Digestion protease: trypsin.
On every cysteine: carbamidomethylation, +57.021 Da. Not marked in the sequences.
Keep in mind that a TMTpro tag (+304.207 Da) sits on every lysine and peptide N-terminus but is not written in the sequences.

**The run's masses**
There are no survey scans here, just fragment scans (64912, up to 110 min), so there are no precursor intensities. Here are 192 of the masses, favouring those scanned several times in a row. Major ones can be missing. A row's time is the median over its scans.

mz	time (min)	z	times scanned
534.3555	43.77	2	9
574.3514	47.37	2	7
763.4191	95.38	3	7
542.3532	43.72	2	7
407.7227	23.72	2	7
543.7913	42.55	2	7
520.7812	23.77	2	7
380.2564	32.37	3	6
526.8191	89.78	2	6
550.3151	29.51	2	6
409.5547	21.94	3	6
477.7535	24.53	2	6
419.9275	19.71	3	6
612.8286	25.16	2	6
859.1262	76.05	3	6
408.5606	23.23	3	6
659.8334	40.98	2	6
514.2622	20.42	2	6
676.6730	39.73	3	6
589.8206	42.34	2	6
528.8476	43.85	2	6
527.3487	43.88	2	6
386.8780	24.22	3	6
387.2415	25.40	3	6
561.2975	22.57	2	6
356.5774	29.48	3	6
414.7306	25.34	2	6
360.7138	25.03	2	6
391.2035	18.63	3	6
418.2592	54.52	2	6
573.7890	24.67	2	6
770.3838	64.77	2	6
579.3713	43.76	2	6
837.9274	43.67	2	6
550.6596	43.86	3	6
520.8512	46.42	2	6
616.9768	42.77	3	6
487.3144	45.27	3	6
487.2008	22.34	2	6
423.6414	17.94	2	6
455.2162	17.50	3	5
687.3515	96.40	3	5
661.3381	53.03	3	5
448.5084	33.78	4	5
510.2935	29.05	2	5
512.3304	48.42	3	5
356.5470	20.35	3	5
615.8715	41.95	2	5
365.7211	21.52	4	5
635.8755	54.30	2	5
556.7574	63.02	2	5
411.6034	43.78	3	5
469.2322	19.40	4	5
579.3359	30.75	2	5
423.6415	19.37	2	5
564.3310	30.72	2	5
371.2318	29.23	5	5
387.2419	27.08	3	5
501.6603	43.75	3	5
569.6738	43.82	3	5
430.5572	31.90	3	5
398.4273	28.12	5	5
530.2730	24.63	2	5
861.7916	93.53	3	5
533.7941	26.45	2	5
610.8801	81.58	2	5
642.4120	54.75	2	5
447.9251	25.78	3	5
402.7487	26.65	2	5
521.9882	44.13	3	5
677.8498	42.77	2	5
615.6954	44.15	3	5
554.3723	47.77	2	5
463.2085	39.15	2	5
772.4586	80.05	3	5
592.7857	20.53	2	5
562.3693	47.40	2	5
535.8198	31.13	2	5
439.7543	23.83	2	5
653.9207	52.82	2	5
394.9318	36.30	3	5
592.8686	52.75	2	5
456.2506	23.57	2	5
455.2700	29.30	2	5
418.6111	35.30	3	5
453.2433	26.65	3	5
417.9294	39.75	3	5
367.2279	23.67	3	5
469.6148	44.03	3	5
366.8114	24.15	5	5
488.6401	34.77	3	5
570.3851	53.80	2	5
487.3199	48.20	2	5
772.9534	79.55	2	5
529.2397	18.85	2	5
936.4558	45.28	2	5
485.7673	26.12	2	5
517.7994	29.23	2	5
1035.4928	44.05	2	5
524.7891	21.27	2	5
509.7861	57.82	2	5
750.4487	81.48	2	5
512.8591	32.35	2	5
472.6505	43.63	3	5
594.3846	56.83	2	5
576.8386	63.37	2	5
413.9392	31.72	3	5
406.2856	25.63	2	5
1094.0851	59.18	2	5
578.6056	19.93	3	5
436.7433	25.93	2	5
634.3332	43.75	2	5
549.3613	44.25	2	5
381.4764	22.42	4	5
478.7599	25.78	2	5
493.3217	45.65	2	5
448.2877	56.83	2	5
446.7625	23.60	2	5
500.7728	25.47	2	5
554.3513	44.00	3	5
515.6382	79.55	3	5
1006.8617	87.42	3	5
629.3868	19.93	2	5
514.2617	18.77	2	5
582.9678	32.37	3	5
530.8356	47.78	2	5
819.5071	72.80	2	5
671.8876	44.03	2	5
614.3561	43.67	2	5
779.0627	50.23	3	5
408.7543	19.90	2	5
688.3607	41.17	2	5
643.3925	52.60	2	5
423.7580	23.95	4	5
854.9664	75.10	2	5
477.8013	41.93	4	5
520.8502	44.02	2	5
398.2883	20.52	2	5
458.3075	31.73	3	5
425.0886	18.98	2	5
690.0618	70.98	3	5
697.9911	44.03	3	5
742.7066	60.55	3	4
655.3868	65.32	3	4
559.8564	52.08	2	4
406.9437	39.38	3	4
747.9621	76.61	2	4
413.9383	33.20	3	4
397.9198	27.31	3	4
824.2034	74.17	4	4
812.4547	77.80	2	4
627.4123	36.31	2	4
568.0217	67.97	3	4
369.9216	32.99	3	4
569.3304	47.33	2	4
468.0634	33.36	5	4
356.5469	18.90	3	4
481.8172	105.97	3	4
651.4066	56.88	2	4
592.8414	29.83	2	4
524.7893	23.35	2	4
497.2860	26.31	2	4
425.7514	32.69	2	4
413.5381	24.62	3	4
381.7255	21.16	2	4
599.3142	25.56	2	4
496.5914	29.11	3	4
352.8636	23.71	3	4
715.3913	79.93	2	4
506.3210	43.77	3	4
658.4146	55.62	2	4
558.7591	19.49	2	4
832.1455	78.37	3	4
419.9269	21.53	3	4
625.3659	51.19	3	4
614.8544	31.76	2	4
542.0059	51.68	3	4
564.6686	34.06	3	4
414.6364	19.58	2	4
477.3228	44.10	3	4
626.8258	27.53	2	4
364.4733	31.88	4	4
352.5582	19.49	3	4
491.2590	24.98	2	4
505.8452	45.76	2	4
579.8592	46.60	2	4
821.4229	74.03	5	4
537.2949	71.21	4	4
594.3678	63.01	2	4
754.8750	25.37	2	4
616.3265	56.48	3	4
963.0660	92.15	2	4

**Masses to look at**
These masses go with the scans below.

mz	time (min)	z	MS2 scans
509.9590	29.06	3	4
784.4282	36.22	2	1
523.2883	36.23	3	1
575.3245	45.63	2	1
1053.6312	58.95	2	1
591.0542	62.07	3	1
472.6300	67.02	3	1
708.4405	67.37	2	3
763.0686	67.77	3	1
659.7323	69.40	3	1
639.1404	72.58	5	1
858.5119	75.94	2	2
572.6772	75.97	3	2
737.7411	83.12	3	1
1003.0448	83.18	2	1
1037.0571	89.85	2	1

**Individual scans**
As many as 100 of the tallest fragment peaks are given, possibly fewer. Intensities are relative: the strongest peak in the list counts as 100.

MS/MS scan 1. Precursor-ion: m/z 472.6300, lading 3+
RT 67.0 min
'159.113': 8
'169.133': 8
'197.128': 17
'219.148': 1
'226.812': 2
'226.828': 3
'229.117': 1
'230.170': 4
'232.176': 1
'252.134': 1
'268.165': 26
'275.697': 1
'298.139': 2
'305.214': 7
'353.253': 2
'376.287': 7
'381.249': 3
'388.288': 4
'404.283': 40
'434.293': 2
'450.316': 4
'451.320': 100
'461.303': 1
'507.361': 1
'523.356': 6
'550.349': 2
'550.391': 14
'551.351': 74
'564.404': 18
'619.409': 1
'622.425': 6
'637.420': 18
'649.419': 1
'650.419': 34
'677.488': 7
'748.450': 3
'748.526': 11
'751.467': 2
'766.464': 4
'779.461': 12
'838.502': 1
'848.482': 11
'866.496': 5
Call: VFVESVK
How sure: high, 99%
Marked peaks: 229.117 int. VE, 275.697 y2(2+), 305.214 tag ion, 376.287 a1, 404.283 b1, 434.293 y1-17, 451.320 y1, 523.356 a2, 550.391 y2, 551.351 b2, 619.409 y3-18, 622.425 a3, 637.420 y3, 650.419 b3, 748.450 y4-18, 751.467 a4, 766.464 y4, 779.461 b4, 838.502 a5, 848.482 b5-18, 866.496 b5

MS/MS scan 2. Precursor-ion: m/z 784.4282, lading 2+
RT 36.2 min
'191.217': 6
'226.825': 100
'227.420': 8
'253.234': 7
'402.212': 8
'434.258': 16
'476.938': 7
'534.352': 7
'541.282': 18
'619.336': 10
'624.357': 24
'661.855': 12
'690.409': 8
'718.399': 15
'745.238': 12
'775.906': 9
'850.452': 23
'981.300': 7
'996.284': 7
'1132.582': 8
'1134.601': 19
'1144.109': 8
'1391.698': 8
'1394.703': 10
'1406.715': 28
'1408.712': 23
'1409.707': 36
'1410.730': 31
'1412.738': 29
Call: EGQVPEHIQAR
How sure: high, 99%
Marked peaks: 434.258 b1, 541.282 b7(2+), 619.336 b3, 624.357 y5, 661.855 b9(2+), 690.409 a4, 718.399 b4, 850.452 y7, 1134.601 y10

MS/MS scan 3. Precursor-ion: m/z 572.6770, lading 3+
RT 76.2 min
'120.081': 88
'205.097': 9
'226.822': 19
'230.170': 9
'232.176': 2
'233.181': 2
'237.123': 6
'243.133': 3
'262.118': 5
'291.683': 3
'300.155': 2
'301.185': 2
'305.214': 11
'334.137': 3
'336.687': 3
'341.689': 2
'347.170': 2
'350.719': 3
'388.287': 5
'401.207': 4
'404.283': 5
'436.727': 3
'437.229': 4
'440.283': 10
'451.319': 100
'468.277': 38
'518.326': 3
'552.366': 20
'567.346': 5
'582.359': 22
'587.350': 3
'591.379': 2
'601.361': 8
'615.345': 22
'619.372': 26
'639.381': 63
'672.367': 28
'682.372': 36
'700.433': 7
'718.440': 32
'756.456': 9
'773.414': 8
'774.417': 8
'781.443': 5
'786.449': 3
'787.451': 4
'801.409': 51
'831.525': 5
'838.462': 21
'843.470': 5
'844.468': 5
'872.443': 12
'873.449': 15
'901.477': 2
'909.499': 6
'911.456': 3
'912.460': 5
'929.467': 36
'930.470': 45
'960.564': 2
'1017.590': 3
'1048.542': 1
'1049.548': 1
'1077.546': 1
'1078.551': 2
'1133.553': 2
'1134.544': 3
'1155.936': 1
Call: VGGTVLEGFTK
How sure: high, 99%
Marked peaks: 120.081 immonium F, 300.155 int. LEG, 305.214 tag ion, 334.137 int. EGF, 404.283 b1, 451.319 y1, 518.326 b3, 552.366 y2, 591.379 a4, 601.361 b4-18, 619.372 b4, 700.433 b5-18, 718.440 b5, 756.456 y4, 831.525 b6, 960.564 b7, 1017.590 b8
Likely co-fragmented peptide: YFGEAGFGMK, 3+, precursor 572.31. Ions: 582.359 y2, 615.345 b2, 639.381 y3, 672.367 b3, 786.449 y4, 801.409 b4, 843.470 y5, 872.443 b5, 929.467 b6, 1133.553 b8

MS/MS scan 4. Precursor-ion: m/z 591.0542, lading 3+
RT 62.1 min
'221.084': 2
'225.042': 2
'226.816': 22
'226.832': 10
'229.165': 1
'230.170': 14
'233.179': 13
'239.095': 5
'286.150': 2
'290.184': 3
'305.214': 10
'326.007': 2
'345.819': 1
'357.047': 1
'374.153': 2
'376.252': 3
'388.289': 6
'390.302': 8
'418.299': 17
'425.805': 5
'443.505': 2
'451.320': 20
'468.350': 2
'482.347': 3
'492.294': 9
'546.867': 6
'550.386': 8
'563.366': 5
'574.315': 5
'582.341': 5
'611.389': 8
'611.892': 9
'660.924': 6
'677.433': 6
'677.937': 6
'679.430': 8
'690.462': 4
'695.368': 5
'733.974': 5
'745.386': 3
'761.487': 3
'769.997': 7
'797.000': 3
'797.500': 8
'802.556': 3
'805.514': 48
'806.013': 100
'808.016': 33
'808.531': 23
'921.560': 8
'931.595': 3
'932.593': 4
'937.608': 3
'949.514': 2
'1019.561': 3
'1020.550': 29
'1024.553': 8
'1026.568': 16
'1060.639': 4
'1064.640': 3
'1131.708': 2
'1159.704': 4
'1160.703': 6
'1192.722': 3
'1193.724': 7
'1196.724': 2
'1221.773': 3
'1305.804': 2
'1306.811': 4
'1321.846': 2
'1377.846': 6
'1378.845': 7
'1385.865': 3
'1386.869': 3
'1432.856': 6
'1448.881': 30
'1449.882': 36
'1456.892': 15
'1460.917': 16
Call: IKLEEVK
How sure: fairly high, 90%
Marked peaks: 305.214 tag ion, 390.302 a1, 418.299 b1, 425.805 b2(2+), 451.320 y1, 482.347 b3(2+), 546.867 b4(2+), 550.386 y2, 611.389 b5(2+), 611.892 b5(2+) iso1, 660.924 b6(2+), 677.433 y6(2+), 677.937 y6(2+) iso1, 679.430 y3, 921.560 y5, 1221.773 b5

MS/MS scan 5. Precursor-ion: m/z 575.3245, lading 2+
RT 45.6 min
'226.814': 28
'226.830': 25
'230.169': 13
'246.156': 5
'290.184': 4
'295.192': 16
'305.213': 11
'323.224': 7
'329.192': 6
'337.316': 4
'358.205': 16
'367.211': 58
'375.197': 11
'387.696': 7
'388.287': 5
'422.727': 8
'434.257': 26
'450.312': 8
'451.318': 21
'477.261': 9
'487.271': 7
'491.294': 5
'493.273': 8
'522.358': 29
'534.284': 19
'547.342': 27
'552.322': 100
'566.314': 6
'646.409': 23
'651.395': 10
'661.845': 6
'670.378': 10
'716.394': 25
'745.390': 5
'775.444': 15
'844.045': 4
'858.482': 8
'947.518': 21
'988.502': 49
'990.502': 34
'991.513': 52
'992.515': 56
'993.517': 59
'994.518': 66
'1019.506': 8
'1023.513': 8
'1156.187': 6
Call: EVLEEAR
How sure: low, 45%
Marked peaks: 246.156 y2, 305.213 tag ion, 375.197 y3, 434.257 b1, 566.314 precursor-18(2+), 646.409 b3, 716.394 y6, 775.444 b4

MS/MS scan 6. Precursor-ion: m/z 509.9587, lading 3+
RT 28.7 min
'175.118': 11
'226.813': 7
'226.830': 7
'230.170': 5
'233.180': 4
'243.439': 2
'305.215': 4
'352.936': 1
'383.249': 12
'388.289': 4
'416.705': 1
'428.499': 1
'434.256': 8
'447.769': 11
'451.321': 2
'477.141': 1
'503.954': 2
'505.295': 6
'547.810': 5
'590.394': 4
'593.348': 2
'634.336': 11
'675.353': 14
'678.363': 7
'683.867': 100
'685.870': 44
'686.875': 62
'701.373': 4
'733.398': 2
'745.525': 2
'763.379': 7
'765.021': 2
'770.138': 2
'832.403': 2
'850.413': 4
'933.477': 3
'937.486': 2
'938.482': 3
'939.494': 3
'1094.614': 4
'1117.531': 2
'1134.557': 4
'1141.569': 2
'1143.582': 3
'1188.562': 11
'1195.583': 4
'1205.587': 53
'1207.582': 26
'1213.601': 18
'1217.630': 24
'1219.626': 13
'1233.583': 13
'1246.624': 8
Call: EAEESAKR
How sure: high, 99%
Marked peaks: 175.118 y1, 305.215 tag ion, 383.249 y4(2+), 434.256 b1, 447.769 y5(2+), 503.954 precursor-18(3+), 505.295 b2, 547.810 y7(2+), 590.394 y2-17, 634.336 b3, 763.379 b4, 832.403 b5-18, 850.413 b5, 1094.614 y7

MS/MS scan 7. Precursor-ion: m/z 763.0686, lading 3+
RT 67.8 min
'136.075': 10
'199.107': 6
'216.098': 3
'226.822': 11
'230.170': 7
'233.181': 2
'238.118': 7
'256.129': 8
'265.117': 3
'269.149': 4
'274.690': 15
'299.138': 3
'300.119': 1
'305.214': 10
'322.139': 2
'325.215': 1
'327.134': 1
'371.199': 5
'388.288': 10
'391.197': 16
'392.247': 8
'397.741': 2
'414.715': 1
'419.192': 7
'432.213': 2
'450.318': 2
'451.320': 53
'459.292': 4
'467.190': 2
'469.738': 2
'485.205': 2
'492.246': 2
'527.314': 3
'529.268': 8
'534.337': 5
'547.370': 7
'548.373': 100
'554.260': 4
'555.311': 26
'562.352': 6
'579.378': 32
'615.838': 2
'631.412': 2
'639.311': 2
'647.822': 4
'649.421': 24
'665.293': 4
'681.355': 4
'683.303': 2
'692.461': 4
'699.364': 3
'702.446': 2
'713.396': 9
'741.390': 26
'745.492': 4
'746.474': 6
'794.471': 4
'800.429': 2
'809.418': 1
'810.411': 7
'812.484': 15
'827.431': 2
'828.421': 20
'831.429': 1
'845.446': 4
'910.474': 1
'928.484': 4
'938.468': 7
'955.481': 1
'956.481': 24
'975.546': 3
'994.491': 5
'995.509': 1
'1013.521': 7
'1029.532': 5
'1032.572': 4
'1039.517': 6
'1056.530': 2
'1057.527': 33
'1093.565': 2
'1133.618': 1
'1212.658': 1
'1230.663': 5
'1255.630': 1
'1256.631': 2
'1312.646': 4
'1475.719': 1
Call: SYWSQTPTGYYTPK
How sure: high, 99%
Marked peaks: 136.075 immonium Y, 199.107 int. TP, 216.098 int. SQ, 238.118 int. PTG-18, 256.129 int. PTG, 265.117 int. YT, 274.690 y2(2+), 299.138 int. YY-28, 305.214 tag ion, 322.139 int. TGY, 325.215 y3(2+), 327.134 int. YY, 392.247 b1, 397.741 y4-18(2+), 419.192 int. PTGY, 451.320 y1, 485.205 int. TGYY, 527.314 a2, 548.373 y2, 555.311 b2, 615.838 y8(2+), 631.412 y3-18, 649.421 y3, 683.303 int. PTGYYT, 713.396 a3, 741.390 b3, 794.471 y4-18, 800.429 a4, 810.411 b4-18, 812.484 y4, 828.421 b4, 928.484 a5, 938.468 b5-18, 956.481 b5, 975.546 y5, 1029.532 a6, 1032.572 y6, 1039.517 b6-18, 1057.527 b6, 1133.618 y7, 1212.658 y8-18, 1230.663 y8, 1255.630 b8, 1256.631 b8 iso1, 1312.646 b9, 1475.719 b10

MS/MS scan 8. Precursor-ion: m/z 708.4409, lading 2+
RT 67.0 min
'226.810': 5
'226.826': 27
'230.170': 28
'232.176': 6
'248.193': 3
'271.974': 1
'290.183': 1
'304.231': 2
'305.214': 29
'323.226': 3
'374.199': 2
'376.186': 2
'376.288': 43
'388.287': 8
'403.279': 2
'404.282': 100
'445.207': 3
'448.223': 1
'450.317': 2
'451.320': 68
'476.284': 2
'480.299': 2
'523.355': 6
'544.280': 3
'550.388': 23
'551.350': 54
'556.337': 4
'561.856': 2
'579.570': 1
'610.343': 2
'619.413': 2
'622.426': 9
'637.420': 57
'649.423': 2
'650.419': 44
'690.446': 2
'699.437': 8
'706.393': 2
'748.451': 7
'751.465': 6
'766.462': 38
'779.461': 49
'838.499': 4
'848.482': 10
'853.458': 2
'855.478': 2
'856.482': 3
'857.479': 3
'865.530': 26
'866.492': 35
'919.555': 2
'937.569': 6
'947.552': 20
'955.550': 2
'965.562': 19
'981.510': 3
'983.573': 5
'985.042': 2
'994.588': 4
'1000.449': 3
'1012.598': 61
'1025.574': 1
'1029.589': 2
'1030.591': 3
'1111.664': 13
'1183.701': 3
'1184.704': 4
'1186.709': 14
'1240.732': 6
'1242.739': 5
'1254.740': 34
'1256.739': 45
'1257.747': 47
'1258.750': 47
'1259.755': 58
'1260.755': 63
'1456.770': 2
Same neutral mass as scan 1, in a different charge state and at about the same time. Recurring here: that scan's b2, b3, b4, b5, y1, y2, y3 and y4.
Call: VFVESVK
How sure: high, 99%
Marked peaks: 305.214 tag ion, 376.186 int. FVE, 376.288 a1, 404.282 b1, 451.320 y1, 523.355 a2, 550.388 y2, 551.350 b2, 619.413 y3-18, 622.426 a3, 637.420 y3, 650.419 b3, 699.437 precursor-18(2+), 748.451 y4-18, 751.465 a4, 766.462 y4, 779.461 b4, 838.499 a5, 848.482 b5-18, 865.530 y5, 866.492 b5, 937.569 a6, 947.552 b6-18, 965.562 b6, 994.588 y6-18, 1012.598 y6

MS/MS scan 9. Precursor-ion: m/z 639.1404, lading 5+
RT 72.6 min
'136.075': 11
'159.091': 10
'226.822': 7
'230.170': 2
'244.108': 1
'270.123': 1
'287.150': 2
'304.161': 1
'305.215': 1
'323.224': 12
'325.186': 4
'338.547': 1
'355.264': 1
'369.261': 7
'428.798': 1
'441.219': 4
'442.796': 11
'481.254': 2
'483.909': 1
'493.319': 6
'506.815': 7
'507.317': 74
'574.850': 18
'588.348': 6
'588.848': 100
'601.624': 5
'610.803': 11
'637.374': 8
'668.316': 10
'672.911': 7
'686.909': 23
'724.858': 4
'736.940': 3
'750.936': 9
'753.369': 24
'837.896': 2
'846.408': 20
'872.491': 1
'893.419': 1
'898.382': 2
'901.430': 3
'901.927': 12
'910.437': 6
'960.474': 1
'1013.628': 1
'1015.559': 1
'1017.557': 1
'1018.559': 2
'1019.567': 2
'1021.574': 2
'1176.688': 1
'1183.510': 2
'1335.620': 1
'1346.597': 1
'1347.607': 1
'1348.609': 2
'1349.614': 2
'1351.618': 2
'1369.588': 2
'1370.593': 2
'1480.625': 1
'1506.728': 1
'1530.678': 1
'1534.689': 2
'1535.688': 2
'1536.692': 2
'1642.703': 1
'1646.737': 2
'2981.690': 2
Call: unknown

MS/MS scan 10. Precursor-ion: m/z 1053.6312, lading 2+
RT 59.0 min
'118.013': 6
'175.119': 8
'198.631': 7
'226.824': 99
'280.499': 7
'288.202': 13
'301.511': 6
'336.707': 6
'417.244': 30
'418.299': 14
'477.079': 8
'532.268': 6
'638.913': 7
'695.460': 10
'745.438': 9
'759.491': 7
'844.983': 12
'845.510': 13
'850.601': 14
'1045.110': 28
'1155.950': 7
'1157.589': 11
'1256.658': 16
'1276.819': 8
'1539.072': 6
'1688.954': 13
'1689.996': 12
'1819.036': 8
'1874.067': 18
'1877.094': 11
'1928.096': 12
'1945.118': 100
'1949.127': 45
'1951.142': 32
Call: LKVQAQIQGDEIR
How sure: high, 99%
Marked peaks: 175.119 y1, 288.202 y2, 417.244 y3, 418.299 b1, 532.268 y4, 638.913 b6(2+), 695.460 b7(2+), 759.491 b8(2+), 844.983 y12(2+), 845.510 b10(2+), 850.601 b2, 1045.110 precursor-17(2+), 1157.589 y10, 1256.658 y11, 1276.819 b6, 1688.954 y12, 1689.996 b10, 1819.036 b11

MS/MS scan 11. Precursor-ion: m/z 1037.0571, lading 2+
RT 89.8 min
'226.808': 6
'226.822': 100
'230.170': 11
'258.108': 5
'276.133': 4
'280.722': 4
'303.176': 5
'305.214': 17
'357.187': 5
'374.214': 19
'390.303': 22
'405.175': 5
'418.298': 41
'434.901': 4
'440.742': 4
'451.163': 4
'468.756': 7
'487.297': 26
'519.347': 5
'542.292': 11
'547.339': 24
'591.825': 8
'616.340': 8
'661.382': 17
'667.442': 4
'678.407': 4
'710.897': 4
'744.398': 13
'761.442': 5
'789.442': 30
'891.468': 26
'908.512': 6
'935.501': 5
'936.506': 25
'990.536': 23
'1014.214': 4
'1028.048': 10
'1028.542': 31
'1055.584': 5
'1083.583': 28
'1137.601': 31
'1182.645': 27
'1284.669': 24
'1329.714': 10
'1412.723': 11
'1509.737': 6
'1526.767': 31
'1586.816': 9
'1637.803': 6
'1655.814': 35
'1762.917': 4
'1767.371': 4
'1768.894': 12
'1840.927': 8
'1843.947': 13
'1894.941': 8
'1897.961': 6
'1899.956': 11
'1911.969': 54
Call: LENQFFVFQEIAAGR
How sure: high, 99%
Marked peaks: 258.108 int. QE, 276.133 int. QF, 303.176 y3, 305.214 tag ion, 357.187 y4-17, 374.214 y4, 390.303 a1, 405.175 int. FQE, 418.298 b1, 487.297 y5, 519.347 a2, 547.339 b2, 616.340 y6, 661.382 b3, 744.398 y7, 761.442 a4, 789.442 b4, 891.468 y8, 908.512 a5, 936.506 b5, 990.536 y9, 1028.048 precursor-18(2+), 1028.542 precursor-17(2+), 1055.584 a6, 1083.583 b6, 1137.601 y10, 1182.645 b7, 1284.669 y11, 1329.714 b8, 1412.723 y12, 1509.737 y13-17, 1526.767 y13, 1586.816 b10, 1637.803 y14-18, 1655.814 y14

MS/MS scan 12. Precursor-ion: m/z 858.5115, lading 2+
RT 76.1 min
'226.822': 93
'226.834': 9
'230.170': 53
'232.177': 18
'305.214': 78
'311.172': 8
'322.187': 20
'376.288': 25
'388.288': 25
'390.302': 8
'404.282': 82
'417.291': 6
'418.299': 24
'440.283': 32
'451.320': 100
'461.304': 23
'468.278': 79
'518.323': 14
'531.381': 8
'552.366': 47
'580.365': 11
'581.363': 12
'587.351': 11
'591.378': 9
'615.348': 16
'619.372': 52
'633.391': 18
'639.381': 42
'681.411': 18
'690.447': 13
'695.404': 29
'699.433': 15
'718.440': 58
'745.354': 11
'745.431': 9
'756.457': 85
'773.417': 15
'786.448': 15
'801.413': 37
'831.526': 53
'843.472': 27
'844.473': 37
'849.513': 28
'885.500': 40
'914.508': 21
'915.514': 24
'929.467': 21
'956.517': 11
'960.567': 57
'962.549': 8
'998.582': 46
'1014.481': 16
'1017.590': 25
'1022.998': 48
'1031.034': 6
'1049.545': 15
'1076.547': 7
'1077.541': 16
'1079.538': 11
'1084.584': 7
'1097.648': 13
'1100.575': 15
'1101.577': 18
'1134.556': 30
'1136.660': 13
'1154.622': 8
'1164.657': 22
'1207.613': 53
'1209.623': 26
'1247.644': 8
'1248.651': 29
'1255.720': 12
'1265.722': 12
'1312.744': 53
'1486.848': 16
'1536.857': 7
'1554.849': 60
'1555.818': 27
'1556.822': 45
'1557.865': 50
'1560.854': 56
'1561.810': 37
Same neutral mass as scan 3, in a different charge state and at about the same time. Recurring here: scan 3's b4, b5, b6, b7, b8, y1, y2 and y4.
Call: VGGTVLEGFTK
How sure: high, 99%
Marked peaks: 305.214 tag ion, 376.288 a1, 404.282 b1, 451.320 y1, 461.304 b2, 518.323 b3, 552.366 y2, 591.378 a4, 619.372 b4, 690.447 a5, 699.433 y3, 718.440 b5, 756.457 y4, 831.526 b6, 849.513 precursor-18(2+), 885.500 y5, 960.567 b7, 998.582 y6, 1017.590 b8, 1097.648 y7, 1136.660 a9, 1164.657 b9, 1255.720 y9, 1312.744 y10
Likely co-fragmented peptide: YFGEAGFGMK, 2+, precursor 857.96. Ions: 615.348 b2, 639.381 y3, 786.448 y4, 801.413 b4, 843.472 y5, 914.508 y6, 929.467 b6, 1100.575 y8, 1247.644 y9

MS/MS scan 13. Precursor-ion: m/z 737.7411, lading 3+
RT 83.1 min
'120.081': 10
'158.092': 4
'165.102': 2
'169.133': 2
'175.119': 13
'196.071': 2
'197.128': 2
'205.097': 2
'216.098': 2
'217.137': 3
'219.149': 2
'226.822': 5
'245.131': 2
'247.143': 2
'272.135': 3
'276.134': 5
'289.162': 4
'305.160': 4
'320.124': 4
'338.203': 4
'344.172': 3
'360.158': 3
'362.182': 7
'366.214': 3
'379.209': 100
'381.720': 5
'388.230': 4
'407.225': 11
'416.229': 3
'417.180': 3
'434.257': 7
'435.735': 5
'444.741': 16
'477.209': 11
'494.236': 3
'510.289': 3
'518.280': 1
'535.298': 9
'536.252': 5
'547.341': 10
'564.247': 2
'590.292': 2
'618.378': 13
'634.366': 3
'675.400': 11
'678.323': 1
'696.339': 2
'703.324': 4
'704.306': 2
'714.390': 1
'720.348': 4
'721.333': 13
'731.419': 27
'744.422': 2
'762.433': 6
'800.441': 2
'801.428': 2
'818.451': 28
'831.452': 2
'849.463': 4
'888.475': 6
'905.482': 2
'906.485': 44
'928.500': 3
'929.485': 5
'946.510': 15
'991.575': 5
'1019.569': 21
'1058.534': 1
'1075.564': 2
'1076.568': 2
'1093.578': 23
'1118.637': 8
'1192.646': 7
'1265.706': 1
Call: ELAGSSGLVFQSPVFVNR
How sure: high, 99%
Marked peaks: 120.081 immonium F, 158.092 y1-17, 169.133 int. PV-28, 175.119 y1, 197.128 int. PV, 216.098 int. QS, 219.149 int. VF-28, 247.143 int. VF, 272.135 y2-17, 276.134 int. FQ, 289.162 y2, 366.214 y6(2+), 388.230 y3, 434.257 b1, 535.298 y4, 547.341 b2, 618.378 b3, 634.366 y5, 675.400 b4, 714.390 y6-17, 731.419 y6, 744.422 b5-18, 762.433 b5, 800.441 y7-18, 801.428 y7-17, 818.451 y7, 831.452 b6-18, 849.463 b6, 888.475 b7-18, 906.485 b7, 928.500 y8-18, 929.485 y8-17, 946.510 y8, 991.575 a8, 1019.569 b8, 1075.564 y9-18, 1076.568 y9-18 iso1, 1093.578 y9, 1118.637 b9, 1192.646 y10, 1265.706 b10

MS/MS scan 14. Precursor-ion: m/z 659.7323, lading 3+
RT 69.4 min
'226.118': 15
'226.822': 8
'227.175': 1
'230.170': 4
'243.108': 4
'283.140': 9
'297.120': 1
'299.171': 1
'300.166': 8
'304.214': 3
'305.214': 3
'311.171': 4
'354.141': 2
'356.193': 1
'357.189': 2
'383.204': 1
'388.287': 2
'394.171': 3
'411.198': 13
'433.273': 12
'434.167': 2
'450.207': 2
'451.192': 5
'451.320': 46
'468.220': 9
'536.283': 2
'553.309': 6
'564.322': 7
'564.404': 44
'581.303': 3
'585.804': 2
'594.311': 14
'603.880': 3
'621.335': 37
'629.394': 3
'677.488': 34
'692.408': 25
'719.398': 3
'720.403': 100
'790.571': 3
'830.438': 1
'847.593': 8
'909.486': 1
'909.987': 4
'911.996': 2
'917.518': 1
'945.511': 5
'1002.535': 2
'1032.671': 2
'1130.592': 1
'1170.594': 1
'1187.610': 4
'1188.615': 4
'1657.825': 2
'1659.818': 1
Call: QMGVPQGQGIIIK
How sure: high, 99%
Marked peaks: 226.118 int. PQ, 227.175 int. II, 243.108 int. GQG, 283.140 int. PQG, 299.171 int. QGI, 305.214 tag ion, 356.193 int. GQGI, 411.198 int. PQGQ, 433.273 b1, 451.320 y1, 468.220 int. PQGQG, 564.404 y2, 581.303 int. PQGQGI, 621.335 b3, 629.394 y9(2+), 677.488 y3, 692.408 a4, 720.403 b4, 790.571 y4, 847.593 y5, 917.518 a6, 945.511 b6, 1002.535 b7, 1032.671 y7, 1130.592 b8, 1170.594 b9-17, 1187.610 b9, 1188.615 b9 iso1

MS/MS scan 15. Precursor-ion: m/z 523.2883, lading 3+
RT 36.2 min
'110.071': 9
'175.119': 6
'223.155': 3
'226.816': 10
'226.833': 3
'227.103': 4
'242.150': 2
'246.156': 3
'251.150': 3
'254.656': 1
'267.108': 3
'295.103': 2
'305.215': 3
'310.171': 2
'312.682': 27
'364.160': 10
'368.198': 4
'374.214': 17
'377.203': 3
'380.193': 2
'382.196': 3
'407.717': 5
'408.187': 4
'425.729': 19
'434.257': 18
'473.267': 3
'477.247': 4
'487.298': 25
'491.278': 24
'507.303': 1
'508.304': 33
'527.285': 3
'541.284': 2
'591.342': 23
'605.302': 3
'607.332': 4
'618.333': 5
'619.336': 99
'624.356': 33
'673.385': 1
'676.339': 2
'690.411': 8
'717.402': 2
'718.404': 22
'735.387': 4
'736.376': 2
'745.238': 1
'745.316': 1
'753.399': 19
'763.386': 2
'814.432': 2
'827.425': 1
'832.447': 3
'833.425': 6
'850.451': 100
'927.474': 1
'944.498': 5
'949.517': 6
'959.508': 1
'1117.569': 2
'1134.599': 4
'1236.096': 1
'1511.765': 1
Same neutral mass as scan 2, in a different charge state and at about the same time. Shared peaks include that scan's b1, b3, b4, b7(2+), y5, y7 and y10.
Call: EGQVPEHIQAR
How sure: high, 99%
Marked peaks: 110.071 immonium H, 175.119 y1, 223.155 int. HI-28, 227.103 int. PE, 242.150 int. IQ, 246.156 y2, 251.150 int. HI, 267.108 int. EH, 305.215 tag ion, 312.682 y5(2+), 364.160 int. PEH, 368.198 y6-18(2+), 374.214 y3, 377.203 y6(2+), 380.193 int. EHI, 425.729 y7(2+), 434.257 b1, 473.267 b2-18, 477.247 int. PEHI, 487.298 y4, 491.278 b2, 541.284 b7(2+), 591.342 a3, 605.302 int. PEHIQ, 607.332 y5-17, 619.336 b3, 624.356 y5, 676.339 int. PEHIQA, 690.411 a4, 718.404 b4, 735.387 y6-18, 736.376 y6-17, 753.399 y6, 832.447 y7-18, 833.425 y7-17, 850.451 y7, 927.474 b6-17, 944.498 b6, 949.517 y8, 1117.569 y10-17, 1134.599 y10

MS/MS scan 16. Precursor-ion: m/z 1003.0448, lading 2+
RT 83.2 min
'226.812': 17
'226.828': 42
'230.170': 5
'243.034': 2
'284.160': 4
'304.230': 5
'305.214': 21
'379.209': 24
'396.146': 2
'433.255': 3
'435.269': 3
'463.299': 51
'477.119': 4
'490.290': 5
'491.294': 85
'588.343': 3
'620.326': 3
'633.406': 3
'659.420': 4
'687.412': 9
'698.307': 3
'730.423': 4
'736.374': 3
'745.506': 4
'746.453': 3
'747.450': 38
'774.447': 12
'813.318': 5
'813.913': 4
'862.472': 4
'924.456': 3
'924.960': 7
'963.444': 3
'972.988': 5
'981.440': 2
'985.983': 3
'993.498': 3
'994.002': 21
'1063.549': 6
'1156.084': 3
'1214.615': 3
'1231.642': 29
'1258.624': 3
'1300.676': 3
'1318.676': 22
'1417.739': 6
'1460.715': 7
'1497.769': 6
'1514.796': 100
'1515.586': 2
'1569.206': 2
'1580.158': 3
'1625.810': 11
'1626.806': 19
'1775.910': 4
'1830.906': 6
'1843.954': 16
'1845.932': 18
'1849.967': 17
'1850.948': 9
Call: WPVSPASNDNVVFLR
How sure: high, 99%
Marked peaks: 284.160 int. PVS, 305.214 tag ion, 435.269 y3, 463.299 a1, 491.294 b1, 588.343 b2, 633.406 y5, 659.420 a3, 687.412 b3, 730.423 y6-17, 746.453 a4, 747.450 y6, 774.447 b4, 862.472 y7, 1063.549 y9, 1214.615 y11-17, 1231.642 y11, 1258.624 b9, 1300.676 y12-18, 1318.676 y12, 1417.739 y13, 1497.769 y14-17, 1514.796 y14

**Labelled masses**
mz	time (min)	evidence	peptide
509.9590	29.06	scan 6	EAEESAKR
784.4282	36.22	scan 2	EGQVPEHIQAR
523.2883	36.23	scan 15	EGQVPEHIQAR
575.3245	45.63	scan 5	EVLEEAR (only a guess)
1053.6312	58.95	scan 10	LKVQAQIQGDEIR
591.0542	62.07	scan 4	IKLEEVK
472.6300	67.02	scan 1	VFVESVK
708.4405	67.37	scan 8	VFVESVK
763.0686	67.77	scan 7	SYWSQTPTGYYTPK
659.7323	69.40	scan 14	QMGVPQGQGIIIK
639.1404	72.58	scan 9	unknown
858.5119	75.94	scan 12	VGGTVLEGFTK
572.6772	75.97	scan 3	VGGTVLEGFTK
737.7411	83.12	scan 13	ELAGSSGLVFQSPVFVNR
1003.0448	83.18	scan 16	WPVSPASNDNVVFLR
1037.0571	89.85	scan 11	LENQFFVFQEIAAGR